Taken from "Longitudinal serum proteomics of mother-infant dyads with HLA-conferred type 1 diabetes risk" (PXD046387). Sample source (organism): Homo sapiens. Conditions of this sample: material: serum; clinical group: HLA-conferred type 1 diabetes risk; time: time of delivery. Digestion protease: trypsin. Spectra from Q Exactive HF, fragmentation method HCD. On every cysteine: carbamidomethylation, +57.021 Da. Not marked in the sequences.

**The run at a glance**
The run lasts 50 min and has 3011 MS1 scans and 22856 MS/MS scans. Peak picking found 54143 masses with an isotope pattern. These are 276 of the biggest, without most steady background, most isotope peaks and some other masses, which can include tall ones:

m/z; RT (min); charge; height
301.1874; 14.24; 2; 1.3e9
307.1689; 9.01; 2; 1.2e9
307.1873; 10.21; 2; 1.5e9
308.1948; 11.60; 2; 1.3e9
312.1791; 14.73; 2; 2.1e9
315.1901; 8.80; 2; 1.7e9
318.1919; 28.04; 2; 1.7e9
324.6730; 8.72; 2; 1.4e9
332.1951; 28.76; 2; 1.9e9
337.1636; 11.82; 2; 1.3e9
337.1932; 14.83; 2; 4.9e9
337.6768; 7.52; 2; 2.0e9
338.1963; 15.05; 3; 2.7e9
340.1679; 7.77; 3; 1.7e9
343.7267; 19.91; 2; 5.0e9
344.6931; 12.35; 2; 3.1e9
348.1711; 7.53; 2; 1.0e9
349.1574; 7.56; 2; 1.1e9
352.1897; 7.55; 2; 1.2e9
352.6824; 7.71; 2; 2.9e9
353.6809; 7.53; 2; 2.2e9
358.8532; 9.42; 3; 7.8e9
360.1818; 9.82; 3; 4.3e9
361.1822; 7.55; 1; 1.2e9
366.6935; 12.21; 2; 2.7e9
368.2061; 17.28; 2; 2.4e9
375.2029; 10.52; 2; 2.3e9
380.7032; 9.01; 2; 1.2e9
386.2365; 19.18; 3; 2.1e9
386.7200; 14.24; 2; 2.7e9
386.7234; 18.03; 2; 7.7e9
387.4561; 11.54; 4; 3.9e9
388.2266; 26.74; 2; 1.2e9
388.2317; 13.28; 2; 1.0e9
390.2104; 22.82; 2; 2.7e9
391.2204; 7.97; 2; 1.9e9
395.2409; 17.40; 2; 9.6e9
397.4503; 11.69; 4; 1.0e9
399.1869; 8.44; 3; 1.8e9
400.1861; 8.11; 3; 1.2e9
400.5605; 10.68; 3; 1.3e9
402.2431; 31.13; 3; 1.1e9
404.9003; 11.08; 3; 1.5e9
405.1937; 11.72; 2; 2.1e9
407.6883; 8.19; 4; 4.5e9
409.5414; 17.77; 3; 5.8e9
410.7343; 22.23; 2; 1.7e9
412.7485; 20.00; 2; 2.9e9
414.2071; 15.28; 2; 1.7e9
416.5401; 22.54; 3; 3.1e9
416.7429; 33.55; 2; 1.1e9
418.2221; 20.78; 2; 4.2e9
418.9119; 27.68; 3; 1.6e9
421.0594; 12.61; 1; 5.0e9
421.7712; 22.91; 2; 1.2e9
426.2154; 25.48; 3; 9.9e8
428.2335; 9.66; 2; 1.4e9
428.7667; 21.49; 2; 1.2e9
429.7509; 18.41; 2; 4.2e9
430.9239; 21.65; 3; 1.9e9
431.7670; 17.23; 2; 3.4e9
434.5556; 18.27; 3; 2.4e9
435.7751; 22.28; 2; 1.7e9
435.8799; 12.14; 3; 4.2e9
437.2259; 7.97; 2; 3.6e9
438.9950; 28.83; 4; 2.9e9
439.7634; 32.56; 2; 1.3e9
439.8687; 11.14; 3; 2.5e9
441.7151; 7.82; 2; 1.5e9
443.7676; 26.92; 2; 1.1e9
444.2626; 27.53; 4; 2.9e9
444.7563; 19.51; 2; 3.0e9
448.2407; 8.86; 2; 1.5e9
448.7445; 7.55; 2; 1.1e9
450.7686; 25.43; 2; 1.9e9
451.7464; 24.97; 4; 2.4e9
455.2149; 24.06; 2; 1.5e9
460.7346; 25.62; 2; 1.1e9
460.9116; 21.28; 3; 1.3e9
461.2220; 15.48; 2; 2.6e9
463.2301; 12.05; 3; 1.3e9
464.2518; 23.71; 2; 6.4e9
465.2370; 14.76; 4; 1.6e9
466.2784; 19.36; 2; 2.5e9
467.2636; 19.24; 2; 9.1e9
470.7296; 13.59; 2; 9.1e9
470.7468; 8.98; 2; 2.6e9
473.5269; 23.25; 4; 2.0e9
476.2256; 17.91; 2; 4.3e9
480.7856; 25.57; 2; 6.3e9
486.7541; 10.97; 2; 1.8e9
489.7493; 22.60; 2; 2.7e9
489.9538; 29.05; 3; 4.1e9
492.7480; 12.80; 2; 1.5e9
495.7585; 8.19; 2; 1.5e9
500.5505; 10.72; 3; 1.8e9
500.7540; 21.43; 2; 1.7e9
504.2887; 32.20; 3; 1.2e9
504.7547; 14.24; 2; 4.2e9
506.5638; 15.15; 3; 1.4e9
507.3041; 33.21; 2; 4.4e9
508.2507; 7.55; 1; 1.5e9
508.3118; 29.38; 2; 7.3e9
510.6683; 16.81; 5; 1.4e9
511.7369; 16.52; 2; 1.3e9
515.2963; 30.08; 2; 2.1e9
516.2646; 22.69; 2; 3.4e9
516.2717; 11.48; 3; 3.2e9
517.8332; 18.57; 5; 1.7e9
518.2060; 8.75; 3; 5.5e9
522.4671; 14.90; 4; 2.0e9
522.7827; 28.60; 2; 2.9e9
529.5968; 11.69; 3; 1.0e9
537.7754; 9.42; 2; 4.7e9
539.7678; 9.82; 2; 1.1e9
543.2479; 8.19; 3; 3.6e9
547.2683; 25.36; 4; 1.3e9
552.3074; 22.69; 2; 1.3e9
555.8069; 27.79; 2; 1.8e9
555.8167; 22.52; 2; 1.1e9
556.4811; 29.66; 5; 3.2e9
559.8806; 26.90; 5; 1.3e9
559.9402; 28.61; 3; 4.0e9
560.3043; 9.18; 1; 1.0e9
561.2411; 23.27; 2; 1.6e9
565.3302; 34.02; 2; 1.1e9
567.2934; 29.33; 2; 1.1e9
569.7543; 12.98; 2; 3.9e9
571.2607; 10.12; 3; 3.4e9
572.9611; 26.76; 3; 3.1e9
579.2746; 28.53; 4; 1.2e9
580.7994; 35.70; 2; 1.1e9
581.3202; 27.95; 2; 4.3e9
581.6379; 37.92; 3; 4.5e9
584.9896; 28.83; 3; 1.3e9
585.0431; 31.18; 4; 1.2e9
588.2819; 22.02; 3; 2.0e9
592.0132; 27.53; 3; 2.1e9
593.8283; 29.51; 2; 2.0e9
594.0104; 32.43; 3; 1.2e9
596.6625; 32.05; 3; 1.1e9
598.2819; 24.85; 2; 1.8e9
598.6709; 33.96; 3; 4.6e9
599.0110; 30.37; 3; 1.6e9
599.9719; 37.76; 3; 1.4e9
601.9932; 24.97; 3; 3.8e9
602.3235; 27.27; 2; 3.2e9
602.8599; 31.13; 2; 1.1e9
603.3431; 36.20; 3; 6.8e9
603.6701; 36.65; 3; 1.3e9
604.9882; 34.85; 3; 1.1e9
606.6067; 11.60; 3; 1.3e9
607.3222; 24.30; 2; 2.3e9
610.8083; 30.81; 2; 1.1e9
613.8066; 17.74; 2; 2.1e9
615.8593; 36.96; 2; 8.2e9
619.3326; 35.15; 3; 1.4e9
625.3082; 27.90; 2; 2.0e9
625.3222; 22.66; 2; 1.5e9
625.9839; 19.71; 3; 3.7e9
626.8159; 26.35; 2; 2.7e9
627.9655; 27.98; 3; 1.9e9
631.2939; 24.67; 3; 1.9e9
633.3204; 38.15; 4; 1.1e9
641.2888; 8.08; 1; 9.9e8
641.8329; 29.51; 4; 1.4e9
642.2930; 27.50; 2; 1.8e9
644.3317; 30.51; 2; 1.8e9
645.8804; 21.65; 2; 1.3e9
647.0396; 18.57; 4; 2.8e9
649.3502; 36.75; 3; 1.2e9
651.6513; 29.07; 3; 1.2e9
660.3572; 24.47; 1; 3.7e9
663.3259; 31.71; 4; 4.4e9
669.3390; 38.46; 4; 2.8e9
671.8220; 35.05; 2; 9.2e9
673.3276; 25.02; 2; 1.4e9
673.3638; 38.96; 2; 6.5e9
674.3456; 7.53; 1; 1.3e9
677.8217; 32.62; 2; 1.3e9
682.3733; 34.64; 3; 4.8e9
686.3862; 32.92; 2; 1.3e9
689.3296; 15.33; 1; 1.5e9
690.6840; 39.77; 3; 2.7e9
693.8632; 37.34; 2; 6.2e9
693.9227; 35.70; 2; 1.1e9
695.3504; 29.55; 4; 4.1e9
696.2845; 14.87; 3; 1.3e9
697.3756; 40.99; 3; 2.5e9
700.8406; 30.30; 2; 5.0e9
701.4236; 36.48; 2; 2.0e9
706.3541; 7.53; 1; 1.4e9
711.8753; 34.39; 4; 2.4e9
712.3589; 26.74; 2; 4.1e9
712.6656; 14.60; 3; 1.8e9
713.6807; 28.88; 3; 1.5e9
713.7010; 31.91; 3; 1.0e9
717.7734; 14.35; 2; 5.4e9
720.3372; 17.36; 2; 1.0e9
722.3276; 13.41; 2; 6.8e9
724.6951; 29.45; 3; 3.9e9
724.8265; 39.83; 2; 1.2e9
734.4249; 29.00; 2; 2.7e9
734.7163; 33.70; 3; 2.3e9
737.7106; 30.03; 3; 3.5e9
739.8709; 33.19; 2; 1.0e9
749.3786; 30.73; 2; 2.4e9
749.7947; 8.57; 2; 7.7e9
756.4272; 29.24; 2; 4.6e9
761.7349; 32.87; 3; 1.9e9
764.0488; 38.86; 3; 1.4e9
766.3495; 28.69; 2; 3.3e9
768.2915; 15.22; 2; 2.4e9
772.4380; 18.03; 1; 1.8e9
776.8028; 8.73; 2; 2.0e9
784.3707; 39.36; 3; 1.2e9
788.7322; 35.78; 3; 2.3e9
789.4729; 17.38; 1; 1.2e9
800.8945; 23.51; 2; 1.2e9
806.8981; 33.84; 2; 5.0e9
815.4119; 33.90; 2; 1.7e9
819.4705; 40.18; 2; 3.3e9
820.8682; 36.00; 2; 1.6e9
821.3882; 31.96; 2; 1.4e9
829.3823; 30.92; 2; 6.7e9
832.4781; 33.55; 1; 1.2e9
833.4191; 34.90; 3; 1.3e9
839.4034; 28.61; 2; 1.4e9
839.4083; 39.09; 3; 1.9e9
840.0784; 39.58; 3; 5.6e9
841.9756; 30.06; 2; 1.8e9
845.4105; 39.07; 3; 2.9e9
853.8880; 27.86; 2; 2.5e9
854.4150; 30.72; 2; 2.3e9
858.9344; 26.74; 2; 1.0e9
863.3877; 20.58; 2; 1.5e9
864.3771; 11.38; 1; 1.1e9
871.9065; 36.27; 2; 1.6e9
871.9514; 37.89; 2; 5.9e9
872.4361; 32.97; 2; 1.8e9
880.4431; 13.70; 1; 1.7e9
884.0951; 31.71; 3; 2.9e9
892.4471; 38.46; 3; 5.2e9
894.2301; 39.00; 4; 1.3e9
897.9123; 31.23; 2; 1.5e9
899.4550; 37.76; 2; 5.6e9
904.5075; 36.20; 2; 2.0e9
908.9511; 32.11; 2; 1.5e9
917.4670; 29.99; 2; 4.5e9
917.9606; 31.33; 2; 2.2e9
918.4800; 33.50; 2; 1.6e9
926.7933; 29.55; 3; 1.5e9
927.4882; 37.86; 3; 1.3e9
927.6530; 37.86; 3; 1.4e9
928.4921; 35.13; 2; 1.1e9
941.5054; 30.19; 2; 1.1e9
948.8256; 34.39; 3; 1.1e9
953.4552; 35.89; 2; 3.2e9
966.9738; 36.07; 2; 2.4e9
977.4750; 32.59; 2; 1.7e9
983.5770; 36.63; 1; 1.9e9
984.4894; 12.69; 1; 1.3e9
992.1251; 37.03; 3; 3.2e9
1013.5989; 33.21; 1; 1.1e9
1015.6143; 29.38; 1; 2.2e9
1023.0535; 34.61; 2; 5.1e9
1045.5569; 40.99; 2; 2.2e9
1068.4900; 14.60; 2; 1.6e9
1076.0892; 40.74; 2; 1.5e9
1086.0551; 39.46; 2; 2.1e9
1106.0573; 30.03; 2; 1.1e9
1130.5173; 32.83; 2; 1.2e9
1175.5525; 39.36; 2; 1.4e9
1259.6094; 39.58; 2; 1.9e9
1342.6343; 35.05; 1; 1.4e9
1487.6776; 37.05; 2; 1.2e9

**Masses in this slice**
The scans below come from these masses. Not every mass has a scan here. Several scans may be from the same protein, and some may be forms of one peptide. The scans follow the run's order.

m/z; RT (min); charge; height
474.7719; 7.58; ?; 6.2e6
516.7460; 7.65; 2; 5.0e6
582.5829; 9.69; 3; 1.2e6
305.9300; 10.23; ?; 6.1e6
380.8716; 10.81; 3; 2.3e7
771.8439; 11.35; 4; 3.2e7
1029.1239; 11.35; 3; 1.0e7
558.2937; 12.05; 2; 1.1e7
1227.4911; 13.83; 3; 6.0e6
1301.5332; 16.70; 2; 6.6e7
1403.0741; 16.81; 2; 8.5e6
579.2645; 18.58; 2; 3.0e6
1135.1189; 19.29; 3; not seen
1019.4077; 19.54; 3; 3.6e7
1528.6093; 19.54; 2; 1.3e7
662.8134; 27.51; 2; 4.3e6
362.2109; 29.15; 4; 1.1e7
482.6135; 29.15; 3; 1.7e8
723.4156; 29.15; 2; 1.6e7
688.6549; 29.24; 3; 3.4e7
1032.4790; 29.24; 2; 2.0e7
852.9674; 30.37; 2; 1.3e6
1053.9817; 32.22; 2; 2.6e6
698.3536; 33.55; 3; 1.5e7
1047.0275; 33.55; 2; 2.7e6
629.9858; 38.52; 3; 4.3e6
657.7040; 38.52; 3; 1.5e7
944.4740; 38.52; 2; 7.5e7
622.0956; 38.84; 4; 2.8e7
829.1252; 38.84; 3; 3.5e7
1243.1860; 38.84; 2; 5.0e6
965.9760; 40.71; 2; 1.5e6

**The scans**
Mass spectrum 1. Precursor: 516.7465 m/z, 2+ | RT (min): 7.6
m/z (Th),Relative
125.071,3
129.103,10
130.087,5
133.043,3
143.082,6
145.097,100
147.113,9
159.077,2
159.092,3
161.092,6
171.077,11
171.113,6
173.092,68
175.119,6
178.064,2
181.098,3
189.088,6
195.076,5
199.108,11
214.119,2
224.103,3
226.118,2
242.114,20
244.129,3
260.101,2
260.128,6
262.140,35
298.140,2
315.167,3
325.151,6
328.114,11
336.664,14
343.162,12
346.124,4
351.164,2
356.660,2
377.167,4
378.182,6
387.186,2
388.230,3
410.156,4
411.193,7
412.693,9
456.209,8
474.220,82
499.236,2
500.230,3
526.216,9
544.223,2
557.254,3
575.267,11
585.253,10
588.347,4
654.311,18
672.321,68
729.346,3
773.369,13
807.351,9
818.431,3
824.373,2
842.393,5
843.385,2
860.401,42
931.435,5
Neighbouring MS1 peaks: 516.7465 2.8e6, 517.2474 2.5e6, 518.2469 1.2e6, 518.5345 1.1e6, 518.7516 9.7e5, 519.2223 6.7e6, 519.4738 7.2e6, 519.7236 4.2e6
Candidate: TASTPTPDDK
Confidence: very strong
From: Carboxypeptidase N catalytic chain (CPN1, P15169)
Marked peaks:
  147.113 y1
  262.140 y2
  377.167 y3
  474.220 y4
  575.267 y5
  672.321 y6
  336.664 y6²⁺
  773.369 y7
  387.186 y7²⁺
  860.401 y8
  931.435 y9
  173.092 b2
  260.128 b3
  129.103 y1-H2O
  130.087 y1-NH3
  244.129 y2-H2O
  456.209 y4-H2O
  557.254 y5-H2O
  654.311 y6-H2O
  378.182 y7-H2O²⁺
  842.393 y8-H2O
  242.114 b3-H2O
  343.162 b4-H2O
  145.097 a2
  159.077 AS internal
  161.092 ST-CO internal
  171.077 ST-H2O internal
  171.113 TP-CO internal
  181.098 TP-H2O internal
  189.088 ST internal
  199.108 TP internal
  328.114 PDD internal
  526.216 PTPDD internal

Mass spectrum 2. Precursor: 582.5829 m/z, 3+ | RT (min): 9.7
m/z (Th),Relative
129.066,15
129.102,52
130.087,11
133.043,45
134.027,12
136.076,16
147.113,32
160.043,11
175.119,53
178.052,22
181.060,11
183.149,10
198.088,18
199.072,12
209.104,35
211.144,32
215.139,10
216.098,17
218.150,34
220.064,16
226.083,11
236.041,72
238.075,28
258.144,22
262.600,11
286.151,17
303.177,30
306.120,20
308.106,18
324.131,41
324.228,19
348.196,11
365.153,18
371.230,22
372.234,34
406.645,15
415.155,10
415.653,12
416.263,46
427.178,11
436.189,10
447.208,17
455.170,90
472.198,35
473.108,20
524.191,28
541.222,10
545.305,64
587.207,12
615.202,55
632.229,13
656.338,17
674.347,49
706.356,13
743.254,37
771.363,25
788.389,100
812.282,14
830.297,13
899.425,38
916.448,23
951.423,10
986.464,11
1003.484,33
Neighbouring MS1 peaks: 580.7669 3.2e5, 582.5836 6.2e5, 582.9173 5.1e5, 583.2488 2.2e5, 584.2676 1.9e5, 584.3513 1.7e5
Candidate: HADMCQSQNEELQR
Confidence: very strong
From: Afamin (AFM, P43652)
Marked peaks:
  175.119 y1
  303.177 y2
  416.263 y3
  545.305 y4
  674.347 y5
  788.389 y6
  916.448 y7
  1003.484 y8
  209.104 b2
  324.131 b3
  455.170 b4
  615.202 b5
  308.106 b5²⁺
  743.254 b6
  830.297 b7
  415.653 b7²⁺
  286.151 y2-NH3
  656.338 y5-H2O
  771.363 y6-NH3
  899.425 y7-NH3
  986.464 y8-NH3
  306.120 b3-H2O
  812.282 b7-H2O
  406.645 b7-H2O²⁺
  427.178 a4
  587.207 a5
  198.088 QS-H2O internal
  216.098 QS internal
  133.043 imm. C(cam)

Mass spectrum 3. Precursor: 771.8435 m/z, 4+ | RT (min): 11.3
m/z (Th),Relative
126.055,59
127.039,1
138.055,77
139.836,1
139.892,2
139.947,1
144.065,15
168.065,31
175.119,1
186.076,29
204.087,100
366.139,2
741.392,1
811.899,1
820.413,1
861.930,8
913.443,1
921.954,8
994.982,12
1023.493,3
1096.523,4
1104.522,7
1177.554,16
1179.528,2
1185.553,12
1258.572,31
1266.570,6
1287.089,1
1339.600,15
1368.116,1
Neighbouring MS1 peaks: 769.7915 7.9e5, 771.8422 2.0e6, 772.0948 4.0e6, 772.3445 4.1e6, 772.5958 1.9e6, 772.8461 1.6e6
Candidate: unknown

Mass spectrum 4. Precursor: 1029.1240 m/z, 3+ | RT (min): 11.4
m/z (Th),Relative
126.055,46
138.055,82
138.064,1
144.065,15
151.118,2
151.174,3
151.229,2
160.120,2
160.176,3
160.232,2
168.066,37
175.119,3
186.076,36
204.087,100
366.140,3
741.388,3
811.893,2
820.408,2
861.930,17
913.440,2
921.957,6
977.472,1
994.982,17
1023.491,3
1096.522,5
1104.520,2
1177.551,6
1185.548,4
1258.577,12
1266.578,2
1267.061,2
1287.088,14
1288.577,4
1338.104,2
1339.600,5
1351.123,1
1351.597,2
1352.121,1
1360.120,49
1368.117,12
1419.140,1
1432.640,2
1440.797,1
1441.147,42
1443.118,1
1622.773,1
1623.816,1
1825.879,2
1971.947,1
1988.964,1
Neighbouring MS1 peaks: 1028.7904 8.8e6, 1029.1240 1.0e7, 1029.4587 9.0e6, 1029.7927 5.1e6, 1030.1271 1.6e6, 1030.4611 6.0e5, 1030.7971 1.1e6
Candidate: no reliable match

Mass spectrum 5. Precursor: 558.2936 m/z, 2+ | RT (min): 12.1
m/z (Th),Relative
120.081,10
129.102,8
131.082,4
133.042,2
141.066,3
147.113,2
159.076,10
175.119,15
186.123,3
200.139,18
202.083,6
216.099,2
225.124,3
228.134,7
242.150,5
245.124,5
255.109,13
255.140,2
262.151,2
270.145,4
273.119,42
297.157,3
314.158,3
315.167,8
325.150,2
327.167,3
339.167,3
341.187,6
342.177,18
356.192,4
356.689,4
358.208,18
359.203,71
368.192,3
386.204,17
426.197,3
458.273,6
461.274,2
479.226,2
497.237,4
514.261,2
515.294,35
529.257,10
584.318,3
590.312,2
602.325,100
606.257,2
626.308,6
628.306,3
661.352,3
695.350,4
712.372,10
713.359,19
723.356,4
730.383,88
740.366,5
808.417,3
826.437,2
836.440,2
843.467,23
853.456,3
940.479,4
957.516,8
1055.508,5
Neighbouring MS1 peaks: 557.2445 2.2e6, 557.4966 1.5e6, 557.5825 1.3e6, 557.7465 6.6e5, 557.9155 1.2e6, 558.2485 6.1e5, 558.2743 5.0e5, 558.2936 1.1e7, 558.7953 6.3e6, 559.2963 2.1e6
Candidate: ASNLQSGVPSR
Confidence: very strong
From: Probable non-functional immunoglobulinn kappa variable 1-37 (IGKV1-37, A0A075B6S9)
Marked peaks:
  175.119 y1
  262.151 y2
  359.203 y3
  458.273 y4
  515.294 y5
  602.325 y6
  730.383 y7
  843.467 y8
  957.516 y9
  159.076 b2
  273.119 b3
  386.204 b4
  514.261 b5
  342.177 y3-NH3
  584.318 y6-H2O
  712.372 y7-H2O
  713.359 y7-NH3
  356.689 y7-H2O²⁺
  826.437 y8-NH3
  940.479 y9-NH3
  141.066 b2-H2O
  255.109 b3-H2O
  368.192 b4-H2O
  497.237 b5-NH3
  131.082 a2
  245.124 a3
  358.208 a4
  200.139 NL-CO internal
  202.083 SN internal
  216.099 QS internal
  228.134 NL internal
  242.150 LQ internal
  297.157 SNL-H2O internal
  315.167 SNL internal
  356.192 NLQ internal

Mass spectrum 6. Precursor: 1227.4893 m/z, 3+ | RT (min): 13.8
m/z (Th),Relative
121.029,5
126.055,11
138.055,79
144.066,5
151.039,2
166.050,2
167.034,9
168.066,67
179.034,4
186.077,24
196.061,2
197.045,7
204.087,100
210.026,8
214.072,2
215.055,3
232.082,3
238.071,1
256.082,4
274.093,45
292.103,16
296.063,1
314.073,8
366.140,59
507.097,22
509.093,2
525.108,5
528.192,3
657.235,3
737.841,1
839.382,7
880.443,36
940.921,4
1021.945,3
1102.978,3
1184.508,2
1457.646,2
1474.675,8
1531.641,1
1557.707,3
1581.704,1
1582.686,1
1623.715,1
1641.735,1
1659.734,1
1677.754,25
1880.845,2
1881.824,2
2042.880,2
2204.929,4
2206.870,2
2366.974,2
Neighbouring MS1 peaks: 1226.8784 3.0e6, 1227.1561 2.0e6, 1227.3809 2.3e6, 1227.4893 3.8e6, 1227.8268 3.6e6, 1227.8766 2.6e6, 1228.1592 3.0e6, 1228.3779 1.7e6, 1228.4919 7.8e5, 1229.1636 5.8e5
Candidate: no reliable match

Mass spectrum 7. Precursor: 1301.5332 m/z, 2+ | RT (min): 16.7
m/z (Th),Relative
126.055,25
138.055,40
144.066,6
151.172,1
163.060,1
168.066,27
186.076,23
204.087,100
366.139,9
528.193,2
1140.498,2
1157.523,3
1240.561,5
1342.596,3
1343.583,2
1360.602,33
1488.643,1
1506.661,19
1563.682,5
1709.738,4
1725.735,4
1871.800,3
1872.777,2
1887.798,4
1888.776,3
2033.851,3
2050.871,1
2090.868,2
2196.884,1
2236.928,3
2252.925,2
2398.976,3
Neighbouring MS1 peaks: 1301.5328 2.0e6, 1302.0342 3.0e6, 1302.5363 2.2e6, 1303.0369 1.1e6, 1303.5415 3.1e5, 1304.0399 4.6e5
Candidate: unassigned

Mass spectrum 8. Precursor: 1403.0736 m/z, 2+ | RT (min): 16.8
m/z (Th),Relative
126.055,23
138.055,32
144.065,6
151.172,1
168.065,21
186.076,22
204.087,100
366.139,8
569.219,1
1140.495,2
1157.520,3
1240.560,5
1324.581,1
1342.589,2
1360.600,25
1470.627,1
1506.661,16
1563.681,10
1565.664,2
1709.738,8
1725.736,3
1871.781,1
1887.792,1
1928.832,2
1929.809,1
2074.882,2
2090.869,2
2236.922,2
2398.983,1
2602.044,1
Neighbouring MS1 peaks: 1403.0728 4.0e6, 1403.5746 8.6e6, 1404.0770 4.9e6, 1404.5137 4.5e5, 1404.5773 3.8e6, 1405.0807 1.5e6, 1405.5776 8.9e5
Candidate: unidentified

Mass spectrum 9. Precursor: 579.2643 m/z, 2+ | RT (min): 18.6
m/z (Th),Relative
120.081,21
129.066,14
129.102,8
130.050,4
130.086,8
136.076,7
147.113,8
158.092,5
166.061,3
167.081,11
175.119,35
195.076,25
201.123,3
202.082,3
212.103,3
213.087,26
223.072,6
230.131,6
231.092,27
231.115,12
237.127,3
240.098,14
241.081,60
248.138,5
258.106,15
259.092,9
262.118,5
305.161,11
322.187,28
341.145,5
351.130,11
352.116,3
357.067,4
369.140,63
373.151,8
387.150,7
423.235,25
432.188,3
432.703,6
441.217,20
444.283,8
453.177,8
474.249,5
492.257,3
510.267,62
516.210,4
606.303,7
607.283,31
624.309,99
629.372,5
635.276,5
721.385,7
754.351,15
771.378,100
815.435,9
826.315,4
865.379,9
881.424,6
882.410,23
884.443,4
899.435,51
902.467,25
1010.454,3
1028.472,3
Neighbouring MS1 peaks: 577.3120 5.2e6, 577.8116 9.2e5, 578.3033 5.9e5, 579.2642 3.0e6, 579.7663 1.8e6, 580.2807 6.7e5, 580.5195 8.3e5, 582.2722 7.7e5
Candidate: EEQFNSTFR
Confidence: very strong
From: Immunoglobulin heavy constant gamma 2 (IGHG2, P01859)
Marked peaks:
  175.119 y1
  322.187 y2
  423.235 y3
  510.267 y4
  624.309 y5
  771.378 y6
  899.435 y7
  1028.472 y8
  259.092 b2
  387.150 b3
  158.092 y1-NH3
  305.161 y2-NH3
  492.257 y4-H2O
  606.303 y5-H2O
  607.283 y5-NH3
  754.351 y6-NH3
  881.424 y7-H2O
  882.410 y7-NH3
  441.217 y7-H2O²⁺
  241.081 b2-H2O
  369.140 b3-H2O
  516.210 b4-H2O
  202.082 NS internal
  240.098 EQ-H2O internal
  258.106 EQ internal
  262.118 FN internal
  120.081 imm. F
Probable second peptide in the scan: AAISGENAGLVR, charge 2, m/z 579.32; its peaks: y6 629.372, y8 815.435, b10 884.443, y9 902.467

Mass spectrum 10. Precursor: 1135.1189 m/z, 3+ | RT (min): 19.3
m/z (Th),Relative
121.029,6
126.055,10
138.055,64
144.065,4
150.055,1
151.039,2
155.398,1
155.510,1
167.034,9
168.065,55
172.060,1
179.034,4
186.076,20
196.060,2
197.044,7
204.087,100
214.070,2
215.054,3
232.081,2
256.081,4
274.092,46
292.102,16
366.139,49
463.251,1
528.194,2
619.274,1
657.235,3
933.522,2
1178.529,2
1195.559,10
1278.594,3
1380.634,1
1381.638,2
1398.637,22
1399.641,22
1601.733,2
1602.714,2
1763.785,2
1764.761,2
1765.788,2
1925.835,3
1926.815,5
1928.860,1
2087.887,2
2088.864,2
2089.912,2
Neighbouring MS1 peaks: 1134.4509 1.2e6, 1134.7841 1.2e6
Candidate: DIENFNSTQK carrying about 2206 Da of N-glycan of unsettled composition, taking the precursor as the M+2 isotope peak
Confidence: strong
From: Afamin (AFM, P43652)
Marked peaks:
  463.251 y4
  619.274 b5
  138.055 HexNAc fragment
  144.065 HexNAc fragment
  168.065 HexNAc-2H2O
  186.076 HexNAc-H2O
  204.087 HexNAc
  274.092 NeuAc-H2O
  292.102 NeuAc
  366.139 HexHexNAc
  528.194 Hex2HexNAc
  657.235 HexHexNAcNeuAc
  1195.559 Y0
  1398.637 Y1
  1601.733 Y2
  1763.785 Y3
  1925.835 Y4
  2087.887 Y5
  1399.641 Y1 isotope

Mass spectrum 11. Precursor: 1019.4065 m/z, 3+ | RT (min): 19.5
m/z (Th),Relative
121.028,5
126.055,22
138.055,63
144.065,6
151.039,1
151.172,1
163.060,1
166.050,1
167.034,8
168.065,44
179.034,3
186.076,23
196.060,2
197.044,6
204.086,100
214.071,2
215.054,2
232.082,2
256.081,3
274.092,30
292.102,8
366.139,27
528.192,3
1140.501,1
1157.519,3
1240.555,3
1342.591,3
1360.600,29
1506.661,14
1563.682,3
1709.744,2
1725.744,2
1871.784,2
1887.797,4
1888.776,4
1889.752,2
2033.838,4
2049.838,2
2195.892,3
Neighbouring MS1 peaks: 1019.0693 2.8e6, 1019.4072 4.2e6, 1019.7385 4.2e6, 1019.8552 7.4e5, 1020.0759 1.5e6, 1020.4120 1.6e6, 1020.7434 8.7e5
Candidate: no reliable match

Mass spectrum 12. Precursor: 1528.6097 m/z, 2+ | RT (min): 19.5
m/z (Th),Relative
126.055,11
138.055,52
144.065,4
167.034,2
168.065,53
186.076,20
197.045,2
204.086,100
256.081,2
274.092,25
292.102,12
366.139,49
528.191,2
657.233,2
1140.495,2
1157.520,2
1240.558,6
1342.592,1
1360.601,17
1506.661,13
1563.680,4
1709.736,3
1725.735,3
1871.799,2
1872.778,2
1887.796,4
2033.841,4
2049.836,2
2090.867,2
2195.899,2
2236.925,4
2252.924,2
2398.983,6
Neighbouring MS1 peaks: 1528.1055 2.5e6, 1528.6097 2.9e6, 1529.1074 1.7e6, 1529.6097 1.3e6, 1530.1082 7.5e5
Candidate: no confident match

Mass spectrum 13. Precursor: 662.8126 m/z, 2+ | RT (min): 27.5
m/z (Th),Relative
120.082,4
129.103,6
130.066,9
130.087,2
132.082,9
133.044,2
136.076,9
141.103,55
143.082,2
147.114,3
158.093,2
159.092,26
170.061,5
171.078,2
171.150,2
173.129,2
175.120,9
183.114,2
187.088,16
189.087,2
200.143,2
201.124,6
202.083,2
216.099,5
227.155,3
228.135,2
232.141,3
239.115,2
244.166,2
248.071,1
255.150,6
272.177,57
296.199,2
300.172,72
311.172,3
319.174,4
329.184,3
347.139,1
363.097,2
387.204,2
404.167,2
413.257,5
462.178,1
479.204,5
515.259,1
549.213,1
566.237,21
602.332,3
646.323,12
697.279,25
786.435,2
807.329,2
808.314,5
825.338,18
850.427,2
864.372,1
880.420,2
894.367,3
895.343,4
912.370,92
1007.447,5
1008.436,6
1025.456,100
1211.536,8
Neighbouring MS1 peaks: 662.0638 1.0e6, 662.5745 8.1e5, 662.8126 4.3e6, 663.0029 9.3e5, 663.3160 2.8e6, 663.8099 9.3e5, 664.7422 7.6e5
Candidate: IWLSQMSCSGR
Confidence: very strong
From: CD5 antigen-like (CD5L, O43866)
Marked peaks:
  175.120 y1
  232.141 y2
  319.174 y3
  479.204 y4
  566.237 y5
  697.279 y6
  825.338 y7
  912.370 y8
  1025.456 y9
  1211.536 y10
  300.172 b2
  413.257 b3
  158.093 y1-NH3
  462.178 y4-NH3
  549.213 y5-NH3
  807.329 y7-H2O
  808.314 y7-NH3
  404.167 y7-H2O²⁺
  894.367 y8-H2O
  895.343 y8-NH3
  1007.447 y9-H2O
  1008.436 y9-NH3
  272.177 a2
  173.129 LS-CO internal
  183.114 LS-H2O internal
  201.124 LS internal
  216.099 SQ internal
  248.071 SC internal
  311.172 LSQ-H2O internal
  329.184 LSQ internal
  347.139 SQM internal
  387.204 WLS internal
  133.044 imm. C(cam)
  159.092 imm. W

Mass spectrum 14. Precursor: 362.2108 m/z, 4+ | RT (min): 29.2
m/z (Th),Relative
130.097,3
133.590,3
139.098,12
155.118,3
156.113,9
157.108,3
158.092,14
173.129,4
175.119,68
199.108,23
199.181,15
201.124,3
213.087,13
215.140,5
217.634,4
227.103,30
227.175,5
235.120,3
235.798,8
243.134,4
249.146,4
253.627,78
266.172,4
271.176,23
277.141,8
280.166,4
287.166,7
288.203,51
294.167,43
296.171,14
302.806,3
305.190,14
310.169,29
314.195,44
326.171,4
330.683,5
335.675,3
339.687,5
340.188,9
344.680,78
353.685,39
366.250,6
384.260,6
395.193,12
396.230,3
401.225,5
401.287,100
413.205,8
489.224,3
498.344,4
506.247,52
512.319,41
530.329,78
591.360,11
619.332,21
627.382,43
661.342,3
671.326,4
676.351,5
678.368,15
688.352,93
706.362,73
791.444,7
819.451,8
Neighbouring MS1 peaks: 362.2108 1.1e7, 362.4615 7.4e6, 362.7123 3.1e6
Candidate: RHPDLSIPELLR
Confidence: very strong
From: Afamin (AFM, P43652)
Marked peaks:
  175.119 y1
  288.203 y2
  401.287 y3
  530.329 y4
  627.382 y5
  314.195 y5²⁺
  294.167 b2
  506.247 b4
  253.627 b4²⁺
  619.332 b5
  310.169 b5²⁺
  706.362 b6
  353.685 b6²⁺
  819.451 b7
  157.108 y1-H2O
  158.092 y1-NH3
  271.176 y2-NH3
  384.260 y3-NH3
  512.319 y4-H2O
  305.190 y5-H2O²⁺
  277.141 b2-NH3
  489.224 b4-NH3
  688.352 b6-H2O
  344.680 b6-H2O²⁺
  401.225 b7-H2O²⁺
  266.172 a2
  678.368 a6
  173.129 LS-CO internal
  199.108 PE-CO internal
  199.181 LL-CO internal
  201.124 LS internal
  213.087 PD internal
  215.140 EL-CO internal
  227.103 PE internal
  227.175 LL internal
  235.120 HP internal
  243.134 EL internal
  326.171 PDL internal
  340.188 IPE internal
  413.205 PDLS internal

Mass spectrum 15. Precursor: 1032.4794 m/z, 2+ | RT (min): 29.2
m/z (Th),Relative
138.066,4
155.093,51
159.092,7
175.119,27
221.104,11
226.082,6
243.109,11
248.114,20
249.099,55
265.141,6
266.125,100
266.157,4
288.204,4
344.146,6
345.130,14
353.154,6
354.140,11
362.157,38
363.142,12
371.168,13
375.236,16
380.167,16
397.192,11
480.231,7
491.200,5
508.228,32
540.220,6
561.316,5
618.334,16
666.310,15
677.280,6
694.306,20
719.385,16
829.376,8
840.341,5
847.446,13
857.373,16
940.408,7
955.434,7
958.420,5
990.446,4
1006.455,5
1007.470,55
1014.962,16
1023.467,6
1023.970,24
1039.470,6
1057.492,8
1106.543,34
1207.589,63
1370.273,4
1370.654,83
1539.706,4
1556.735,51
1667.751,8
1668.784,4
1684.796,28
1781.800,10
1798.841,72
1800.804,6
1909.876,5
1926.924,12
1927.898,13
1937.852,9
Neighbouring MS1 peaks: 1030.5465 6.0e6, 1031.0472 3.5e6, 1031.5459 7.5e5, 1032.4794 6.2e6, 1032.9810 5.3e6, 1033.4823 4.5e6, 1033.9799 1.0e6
Candidate: HQNQWYTVCQTGWSLR
Confidence: very strong
From: CD5 antigen-like (CD5L, O43866)
Marked peaks:
  175.119 y1
  288.204 y2
  375.236 y3
  561.316 y4
  618.334 y5
  719.385 y6
  847.446 y7
  1007.470 y8
  1106.543 y9
  1207.589 y10
  1370.654 y11
  1556.735 y12
  1684.796 y13
  1798.841 y14
  266.125 b2
  380.167 b3
  508.228 b4
  694.306 b5
  857.373 b6
  958.420 b7
  1057.492 b8
  990.446 y8-NH3
  1539.706 y12-NH3
  1667.751 y13-NH3
  1781.800 y14-NH3
  1909.876 y15-NH3
  955.434 y15-NH3²⁺
  248.114 b2-H2O
  249.099 b2-NH3
  362.157 b3-H2O
  363.142 b3-NH3
  491.200 b4-NH3
  677.280 b5-NH3
  840.341 b6-NH3
  940.408 b7-H2O
  1039.470 b8-H2O
  480.231 a4
  666.310 a5
  829.376 a6
  1023.467 p-H2O²⁺
  1023.970 p-NH3²⁺
  243.109 QN internal
  371.168 QNQ internal
  159.092 imm. W

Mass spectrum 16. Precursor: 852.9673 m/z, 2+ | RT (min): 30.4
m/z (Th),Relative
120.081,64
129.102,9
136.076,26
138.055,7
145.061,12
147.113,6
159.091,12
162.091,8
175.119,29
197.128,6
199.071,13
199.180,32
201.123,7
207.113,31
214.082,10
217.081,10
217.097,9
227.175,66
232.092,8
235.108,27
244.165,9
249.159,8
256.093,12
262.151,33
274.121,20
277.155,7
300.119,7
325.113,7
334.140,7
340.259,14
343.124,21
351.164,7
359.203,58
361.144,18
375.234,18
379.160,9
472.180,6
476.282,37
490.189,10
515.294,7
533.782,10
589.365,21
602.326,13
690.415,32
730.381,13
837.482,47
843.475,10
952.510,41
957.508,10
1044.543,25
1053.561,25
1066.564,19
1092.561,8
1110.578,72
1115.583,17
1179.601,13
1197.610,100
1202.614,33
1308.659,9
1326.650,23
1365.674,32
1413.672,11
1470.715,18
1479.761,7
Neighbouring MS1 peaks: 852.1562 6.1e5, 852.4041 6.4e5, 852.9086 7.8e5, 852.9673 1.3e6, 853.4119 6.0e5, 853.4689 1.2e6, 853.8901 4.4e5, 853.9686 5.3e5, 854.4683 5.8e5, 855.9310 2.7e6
Relative to scan 5, the neutral mass is about 589.35 Da heavier. Recurring here: that scan's y1, y2, y3, y5, y6, y7, y8 and y9.
Candidate: LLIYSASNLQSGVPSR
Confidence: very strong
From: Probable non-functional immunoglobulinn kappa variable 1-37 (IGKV1-37, A0A075B6S9)
Marked peaks:
  175.119 y1
  262.151 y2
  359.203 y3
  515.294 y5
  602.326 y6
  730.381 y7
  843.475 y8
  957.508 y9
  1044.543 y10
  1115.583 y11
  1202.614 y12
  1365.674 y13
  227.175 b2
  340.259 b3
  199.180 a2
  136.076 imm. Y

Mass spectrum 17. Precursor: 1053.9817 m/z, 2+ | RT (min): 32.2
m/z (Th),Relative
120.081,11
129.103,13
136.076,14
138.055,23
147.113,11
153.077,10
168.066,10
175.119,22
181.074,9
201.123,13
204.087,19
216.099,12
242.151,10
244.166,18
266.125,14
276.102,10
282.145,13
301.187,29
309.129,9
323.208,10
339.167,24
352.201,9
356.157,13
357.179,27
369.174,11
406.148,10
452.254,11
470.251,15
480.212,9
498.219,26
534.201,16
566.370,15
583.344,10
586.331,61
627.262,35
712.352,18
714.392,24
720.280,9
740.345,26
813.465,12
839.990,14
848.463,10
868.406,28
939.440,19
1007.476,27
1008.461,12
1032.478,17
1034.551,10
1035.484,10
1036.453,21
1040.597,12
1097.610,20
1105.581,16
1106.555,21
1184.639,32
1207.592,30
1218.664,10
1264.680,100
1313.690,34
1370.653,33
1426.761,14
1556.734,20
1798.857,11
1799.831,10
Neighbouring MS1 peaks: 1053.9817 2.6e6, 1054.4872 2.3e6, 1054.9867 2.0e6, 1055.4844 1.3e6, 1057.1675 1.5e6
Relative to scan 15, the neutral mass is about 43.00 Da heavier. Shared peaks include scan 15's y1, y8, y9, y10, y11, y12 and y14. Shifted by that mass: that scan's b2 to 309.129.
Candidate: (+43.01)-HQNQWYTVCQTGWSLR
Confidence: strong
From: CD5 antigen-like (CD5L, O43866)
Marked peaks:
  175.119 y1
  1007.476 y8
  1106.555 y9
  1207.592 y10
  1370.653 y11
  1556.734 y12
  1798.857 y14
  181.074 b1
  309.129 b2
  406.148 b3-NH3
  534.201 b4-NH3
  720.280 b5-NH3
  153.077 a1
  136.076 imm. Y

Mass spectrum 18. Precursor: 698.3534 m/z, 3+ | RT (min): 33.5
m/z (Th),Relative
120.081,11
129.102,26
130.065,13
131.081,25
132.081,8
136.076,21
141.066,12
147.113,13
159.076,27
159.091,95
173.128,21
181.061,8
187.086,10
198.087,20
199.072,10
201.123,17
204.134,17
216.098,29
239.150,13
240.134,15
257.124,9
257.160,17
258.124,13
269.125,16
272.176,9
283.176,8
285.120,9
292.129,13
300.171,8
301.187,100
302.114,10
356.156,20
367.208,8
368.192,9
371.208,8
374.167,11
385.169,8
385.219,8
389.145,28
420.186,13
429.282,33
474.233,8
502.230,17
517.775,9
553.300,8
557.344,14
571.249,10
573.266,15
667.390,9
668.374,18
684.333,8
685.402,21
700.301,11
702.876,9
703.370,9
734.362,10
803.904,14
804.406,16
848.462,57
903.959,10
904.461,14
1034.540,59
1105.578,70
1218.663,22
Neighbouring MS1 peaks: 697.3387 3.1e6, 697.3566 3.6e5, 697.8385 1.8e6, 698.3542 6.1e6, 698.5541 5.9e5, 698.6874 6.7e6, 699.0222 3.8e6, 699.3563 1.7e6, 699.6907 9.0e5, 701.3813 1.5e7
Candidate: ASQSISS(+27.99)WLAWYQQKPGK
Confidence: weak
Other possibilities: ASQSIS(+27.99)SWLAWYQQKPGK - weak
From: Immunoglobulin kappa variable 1-5 (IGKV1-5, P01602)
Marked peaks for the leading candidate:
  147.113 y1
  204.134 y2
  301.187 y3
  429.282 y4
  557.344 y5
  685.402 y6
  848.462 y7
  1034.540 y8
  517.775 y8²⁺
  1105.578 y9
  1218.663 y10
  702.876 y11²⁺
  803.904 y13²⁺
  903.959 y15²⁺
  159.076 b2
  374.167 b4
  129.102 y1-H2O
  283.176 y3-H2O
  668.374 y6-NH3
  141.066 b2-H2O
  269.125 b3-H2O
  356.156 b4-H2O
  131.081 a2
  173.128 SI-CO internal
  198.087 SQ-H2O internal
  201.123 SI internal
  216.098 SQ internal
  257.124 QQ internal
  257.160 QK internal
  258.124 AW internal
  272.176 WL-CO internal
  292.129 YQ internal
  300.171 WL internal
  302.114 S(+27.99)W internal
  371.208 WLA internal
  385.219 QQK internal
  389.145 SS(+27.99)W internal
  420.186 YQQ internal
  502.230 ISS(+27.99)W internal
  136.076 imm. Y
  159.091 imm. W
  804.406 y13²⁺ isotope
  904.461 y15²⁺ isotope

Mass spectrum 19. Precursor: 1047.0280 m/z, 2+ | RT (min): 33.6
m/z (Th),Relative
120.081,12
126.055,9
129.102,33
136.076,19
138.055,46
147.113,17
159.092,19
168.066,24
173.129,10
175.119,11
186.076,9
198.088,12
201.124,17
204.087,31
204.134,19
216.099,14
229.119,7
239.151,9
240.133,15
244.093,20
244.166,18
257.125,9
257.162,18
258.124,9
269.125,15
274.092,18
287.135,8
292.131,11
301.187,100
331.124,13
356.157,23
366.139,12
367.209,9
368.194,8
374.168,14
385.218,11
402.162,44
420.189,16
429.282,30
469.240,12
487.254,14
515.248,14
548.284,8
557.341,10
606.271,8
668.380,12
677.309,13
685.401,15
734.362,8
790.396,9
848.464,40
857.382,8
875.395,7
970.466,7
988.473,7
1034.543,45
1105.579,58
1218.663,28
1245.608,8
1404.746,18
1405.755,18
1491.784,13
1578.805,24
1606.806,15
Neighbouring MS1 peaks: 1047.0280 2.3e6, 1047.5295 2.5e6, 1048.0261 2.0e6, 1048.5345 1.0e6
Candidate: ASQSIS(+27.99)SWLAWYQQKPGK
Confidence: strong
From: Immunoglobulin kappa variable 1-5 (IGKV1-5, P01602)
Marked peaks:
  147.113 y1
  204.134 y2
  301.187 y3
  429.282 y4
  557.341 y5
  685.401 y6
  848.464 y7
  1034.543 y8
  1105.579 y9
  1218.663 y10
  1404.746 y11
  1491.784 y12
  1606.806 y13
  287.135 b3
  374.168 b4
  487.254 b5
  875.395 b8
  988.473 b9
  129.102 y1-H2O
  668.380 y6-NH3
  269.125 b3-H2O
  356.157 b4-H2O
  469.240 b5-H2O
  857.382 b8-H2O
  970.466 b9-H2O
  173.129 SI-CO internal
  198.088 SQ-H2O internal
  201.124 SI internal
  216.099 SQ internal
  229.119 IS(+27.99) internal
  257.125 QQ internal
  257.162 QK internal
  258.124 AW internal
  292.131 YQ internal
  385.218 QQK internal
  420.189 YQQ internal
  548.284 YQQK internal
  606.271 WYQQ internal
  136.076 imm. Y
  159.092 imm. W
  1405.755 y11 isotope

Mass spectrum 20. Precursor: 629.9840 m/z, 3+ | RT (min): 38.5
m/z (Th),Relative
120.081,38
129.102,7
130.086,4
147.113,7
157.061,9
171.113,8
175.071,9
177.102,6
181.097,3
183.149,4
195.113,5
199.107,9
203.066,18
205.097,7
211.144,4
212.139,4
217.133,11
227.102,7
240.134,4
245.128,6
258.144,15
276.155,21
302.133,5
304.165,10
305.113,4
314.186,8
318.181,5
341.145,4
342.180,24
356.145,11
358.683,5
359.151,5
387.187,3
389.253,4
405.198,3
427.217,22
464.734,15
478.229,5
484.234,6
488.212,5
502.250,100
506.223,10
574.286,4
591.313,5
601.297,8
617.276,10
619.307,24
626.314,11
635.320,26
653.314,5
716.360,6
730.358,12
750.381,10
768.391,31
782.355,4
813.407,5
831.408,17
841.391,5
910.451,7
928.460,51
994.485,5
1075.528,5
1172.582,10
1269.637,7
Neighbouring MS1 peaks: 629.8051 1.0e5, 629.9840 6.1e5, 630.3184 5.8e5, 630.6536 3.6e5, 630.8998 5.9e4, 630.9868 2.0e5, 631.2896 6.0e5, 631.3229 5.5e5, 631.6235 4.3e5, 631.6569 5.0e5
Candidate: SDVGFLPPFPTLDPEEK
Confidence: very strong
From: Afamin (AFM, P43652)
Marked peaks:
  147.113 y1
  276.155 y2
  405.198 y3
  502.250 y4
  617.276 y5
  730.358 y6
  831.408 y7
  928.460 y8
  464.734 y8²⁺
  1075.528 y9
  1172.582 y10
  1269.637 y11
  635.320 y11²⁺
  203.066 b2
  302.133 b3
  359.151 b4
  506.223 b5
  619.307 b6
  716.360 b7
  813.407 b8
  129.102 y1-H2O
  130.086 y1-NH3
  258.144 y2-H2O
  387.187 y3-H2O
  484.234 y4-H2O
  910.451 y8-H2O
  626.314 y11-H2O²⁺
  341.145 b4-H2O
  488.212 b5-H2O
  601.297 b6-H2O
  175.071 a2
  478.229 a5
  591.313 a6
  171.113 PT-CO internal
  177.102 GF-CO internal
  181.097 PT-H2O internal
  183.149 LP-CO internal
  195.113 PP internal
  199.107 PT internal
  205.097 GF internal
  211.144 LP internal
  217.133 PF-CO internal
  227.102 PE internal
  245.128 PF internal
  304.165 VGF internal
  318.181 GFL internal
  342.180 PPF internal
  356.145 PEE internal
  427.217 PTLD internal
  653.314 PTLDPE internal
  120.081 imm. F

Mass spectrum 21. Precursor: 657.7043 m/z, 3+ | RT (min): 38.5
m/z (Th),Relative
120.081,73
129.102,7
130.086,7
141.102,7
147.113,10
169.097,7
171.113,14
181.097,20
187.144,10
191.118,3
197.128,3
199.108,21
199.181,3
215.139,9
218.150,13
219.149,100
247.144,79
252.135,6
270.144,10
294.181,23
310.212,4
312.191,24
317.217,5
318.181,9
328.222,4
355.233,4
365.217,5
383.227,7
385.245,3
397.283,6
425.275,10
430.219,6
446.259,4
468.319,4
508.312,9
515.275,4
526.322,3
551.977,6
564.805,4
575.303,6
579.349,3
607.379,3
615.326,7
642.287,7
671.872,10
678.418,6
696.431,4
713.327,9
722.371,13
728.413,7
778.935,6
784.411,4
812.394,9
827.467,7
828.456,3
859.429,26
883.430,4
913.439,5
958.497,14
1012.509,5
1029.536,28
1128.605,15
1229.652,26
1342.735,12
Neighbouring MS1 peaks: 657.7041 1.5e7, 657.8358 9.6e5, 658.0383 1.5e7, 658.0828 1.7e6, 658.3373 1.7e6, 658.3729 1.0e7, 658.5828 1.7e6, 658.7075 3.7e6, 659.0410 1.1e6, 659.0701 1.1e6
Candidate: VFAPTLLTVAVHFEEVAK
Confidence: very strong
From: Afamin (AFM, P43652)
Marked peaks:
  147.113 y1
  218.150 y2
  317.217 y3
  446.259 y4
  575.303 y5
  722.371 y6
  859.429 y7
  430.219 y7²⁺
  958.497 y8
  1029.536 y9
  515.275 y9²⁺
  1128.605 y10
  564.805 y10²⁺
  1229.652 y11
  615.326 y11²⁺
  1342.735 y12
  671.872 y12²⁺
  728.413 y13²⁺
  778.935 y14²⁺
  827.467 y15²⁺
  551.977 y15³⁺
  247.144 b2
  318.181 b3
  129.102 y1-H2O
  130.086 y1-NH3
  1012.509 y9-NH3
  219.149 a2
  141.102 AP-CO internal
  169.097 AP internal
  171.113 VA internal
  181.097 PT-H2O internal
  187.144 TL-CO internal
  197.128 TL-H2O internal
  199.108 PT internal
  215.139 TL internal
  252.135 APT-H2O internal
  270.144 APT internal
  294.181 PTL-H2O internal
  310.212 TLL-H2O internal
  312.191 PTL internal
  328.222 TLL internal
  383.227 APTL internal
  385.245 LTVA internal
  425.275 PTLL internal
  526.322 PTLLT internal
  120.081 imm. F

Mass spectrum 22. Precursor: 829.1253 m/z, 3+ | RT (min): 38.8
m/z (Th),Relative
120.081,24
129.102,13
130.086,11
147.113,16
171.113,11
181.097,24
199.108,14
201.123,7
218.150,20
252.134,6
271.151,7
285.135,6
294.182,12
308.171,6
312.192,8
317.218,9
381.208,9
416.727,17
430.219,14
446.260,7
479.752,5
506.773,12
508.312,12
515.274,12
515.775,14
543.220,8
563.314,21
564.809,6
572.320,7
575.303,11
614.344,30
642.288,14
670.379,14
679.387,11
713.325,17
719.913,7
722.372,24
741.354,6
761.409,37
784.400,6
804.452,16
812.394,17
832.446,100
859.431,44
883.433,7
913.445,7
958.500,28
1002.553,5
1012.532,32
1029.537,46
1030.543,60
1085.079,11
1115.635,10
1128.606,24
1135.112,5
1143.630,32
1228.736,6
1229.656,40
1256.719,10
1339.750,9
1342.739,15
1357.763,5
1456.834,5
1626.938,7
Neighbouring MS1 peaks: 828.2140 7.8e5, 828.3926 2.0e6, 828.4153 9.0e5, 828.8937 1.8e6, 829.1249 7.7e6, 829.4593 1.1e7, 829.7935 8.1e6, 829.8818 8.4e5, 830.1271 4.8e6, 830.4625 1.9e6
Relative to scan 21, this peptide measures about 514.26 Da heavier. Recurring here: that scan's y7, y7²⁺, y8, y9, y10, y10²⁺, y11 and y12. Moved by the same mass: that scan's b2 to 761.409 (b6 here), b3 to 832.446 (b7 here).
Candidate: RNPFVFAPTLLTVAVHFEEVAK
Confidence: very strong
From: Afamin (AFM, P43652)
Marked peaks:
  147.113 y1
  218.150 y2
  317.218 y3
  446.260 y4
  575.303 y5
  722.372 y6
  859.431 y7
  430.219 y7²⁺
  958.500 y8
  479.752 y8²⁺
  1029.537 y9
  1128.606 y10
  564.809 y10²⁺
  1229.656 y11
  1342.739 y12
  271.151 b2
  515.274 b4
  614.344 b5
  761.409 b6
  381.208 b6²⁺
  832.446 b7
  416.727 b7²⁺
  1030.543 b9
  515.775 b9²⁺
  1143.630 b10
  572.320 b10²⁺
  1256.719 b11
  1357.763 b12
  679.387 b12²⁺
  1456.834 b13
  1626.938 b15
  1085.079 b19²⁺
  129.102 y1-H2O
  130.086 y1-NH3
  201.123 y2-NH3
  1012.532 b9-H2O
  506.773 b9-H2O²⁺
  563.314 b10-H2O²⁺
  1339.750 b12-H2O
  670.379 b12-H2O²⁺
  719.913 b13-H2O²⁺
  804.452 a7
  1002.553 a9
  1115.635 a10
  171.113 VA internal
  181.097 PT-H2O internal
  199.108 PT internal
  285.135 HF internal
  294.182 PTL-H2O internal
  308.171 AVH internal
  312.192 PTL internal
  543.220 HFEE internal
  120.081 imm. F

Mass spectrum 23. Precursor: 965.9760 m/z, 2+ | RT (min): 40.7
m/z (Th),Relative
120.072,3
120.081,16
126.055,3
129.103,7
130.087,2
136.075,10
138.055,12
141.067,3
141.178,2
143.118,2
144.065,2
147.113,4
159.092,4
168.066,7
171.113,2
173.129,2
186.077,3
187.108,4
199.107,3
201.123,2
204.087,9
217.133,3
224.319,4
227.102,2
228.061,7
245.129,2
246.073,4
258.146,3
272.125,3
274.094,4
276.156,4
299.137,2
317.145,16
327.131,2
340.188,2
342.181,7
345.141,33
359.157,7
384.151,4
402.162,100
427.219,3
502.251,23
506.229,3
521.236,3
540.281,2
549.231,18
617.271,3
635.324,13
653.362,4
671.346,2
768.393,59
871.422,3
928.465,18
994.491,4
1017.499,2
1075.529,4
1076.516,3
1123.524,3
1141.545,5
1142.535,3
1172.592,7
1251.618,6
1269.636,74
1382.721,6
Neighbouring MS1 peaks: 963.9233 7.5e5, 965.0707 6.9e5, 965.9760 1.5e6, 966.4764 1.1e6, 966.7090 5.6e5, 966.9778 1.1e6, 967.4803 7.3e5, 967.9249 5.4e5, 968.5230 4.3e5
Relative to scan 20, this peptide measures about 43.01 Da heavier. Recurring here: that scan's y2, y4, y5, y8, y9, y10, y11 and y11²⁺. Moved by the same mass: that scan's b2 to 246.073, b3 to 345.141, b4 to 402.162, b5 to 549.231.
Candidate: (+43.01)-SDVGFLPPFPTLDPEEK
Confidence: strong
From: Afamin (AFM, P43652)
Marked peaks:
  147.113 y1
  276.156 y2
  502.251 y4
  617.271 y5
  928.465 y8
  1075.529 y9
  1172.592 y10
  1269.636 y11
  635.324 y11²⁺
  1382.721 y12
  246.073 b2
  345.141 b3
  402.162 b4
  549.231 b5
  129.103 y1-H2O
  130.087 y1-NH3
  258.146 y2-H2O
  1251.618 y11-H2O
  228.061 b2-H2O
  327.131 b3-H2O
  384.151 b4-H2O
  317.145 a3
  521.236 a5
  171.113 PT-CO internal
  199.107 PT internal
  217.133 PF-CO internal
  227.102 PE internal
  245.129 PF internal
  272.125 DVG internal
  342.181 PPF internal
  427.219 PTLD internal
  540.281 PPFPT internal
  653.362 PPFPTL internal
  671.346 PFPTLD internal
  120.081 imm. F

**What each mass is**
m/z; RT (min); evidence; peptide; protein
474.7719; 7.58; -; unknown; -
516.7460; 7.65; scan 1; TASTPTPDDK; CPN1
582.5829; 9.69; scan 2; HADMCQSQNEELQR; AFM
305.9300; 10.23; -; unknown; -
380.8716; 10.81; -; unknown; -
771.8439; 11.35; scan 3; unknown; -
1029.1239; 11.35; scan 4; unknown; -
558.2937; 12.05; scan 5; ASNLQSGVPSR; IGKV1-37
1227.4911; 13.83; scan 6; unknown; -
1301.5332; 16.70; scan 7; unknown; -
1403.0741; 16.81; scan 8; unknown; -
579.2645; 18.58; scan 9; EEQFNSTFR; IGHG2
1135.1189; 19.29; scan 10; DIENFNSTQK with an N-glycan of about 2206 Da, composition not settled, taking the precursor as the M+2 isotope peak; AFM
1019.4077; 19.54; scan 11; unknown; -
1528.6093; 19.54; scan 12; unknown; -
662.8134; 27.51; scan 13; IWLSQMSCSGR; CD5L
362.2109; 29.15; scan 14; RHPDLSIPELLR; AFM
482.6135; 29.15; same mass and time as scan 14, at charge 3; RHPDLSIPELLR; AFM
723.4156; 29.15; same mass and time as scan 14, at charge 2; RHPDLSIPELLR; AFM
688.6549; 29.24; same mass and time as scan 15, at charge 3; HQNQWYTVCQTGWSLR; CD5L
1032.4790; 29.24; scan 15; HQNQWYTVCQTGWSLR; CD5L
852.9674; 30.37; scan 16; LLIYSASNLQSGVPSR; IGKV1-37
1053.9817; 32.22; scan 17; (+43.01)-HQNQWYTVCQTGWSLR; CD5L
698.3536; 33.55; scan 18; ASQSISS(+27.99)WLAWYQQKPGK (site uncertain); IGKV1-5
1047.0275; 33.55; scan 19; ASQSIS(+27.99)SWLAWYQQKPGK; IGKV1-5
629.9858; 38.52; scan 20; SDVGFLPPFPTLDPEEK; AFM
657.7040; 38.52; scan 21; VFAPTLLTVAVHFEEVAK; AFM
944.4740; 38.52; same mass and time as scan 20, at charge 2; SDVGFLPPFPTLDPEEK; AFM
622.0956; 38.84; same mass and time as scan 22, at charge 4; RNPFVFAPTLLTVAVHFEEVAK; AFM
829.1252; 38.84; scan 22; RNPFVFAPTLLTVAVHFEEVAK; AFM
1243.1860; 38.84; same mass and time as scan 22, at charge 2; RNPFVFAPTLLTVAVHFEEVAK; AFM
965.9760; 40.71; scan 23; (+43.01)-SDVGFLPPFPTLDPEEK; AFM

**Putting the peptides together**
- Scans 2, 10, 14, 20, 21, 22 and 23: 6 peptides of Afamin (AFM, P43652). These scans cover residues 28-37, 131-147, 169-190, 361-372 and 532-545 of its 599 residues.
- Scans 5 and 16: 2 peptides of Probable non-functional immunoglobulinn kappa variable 1-37 (IGKV1-37, A0A075B6S9). These scans cover residues 68-83 of its 117 residues.
- Scans 13, 15 and 17: 2 peptides of CD5 antigen-like (CD5L, O43866). These scans cover residues 155-170 and 201-211 of its 347 residues.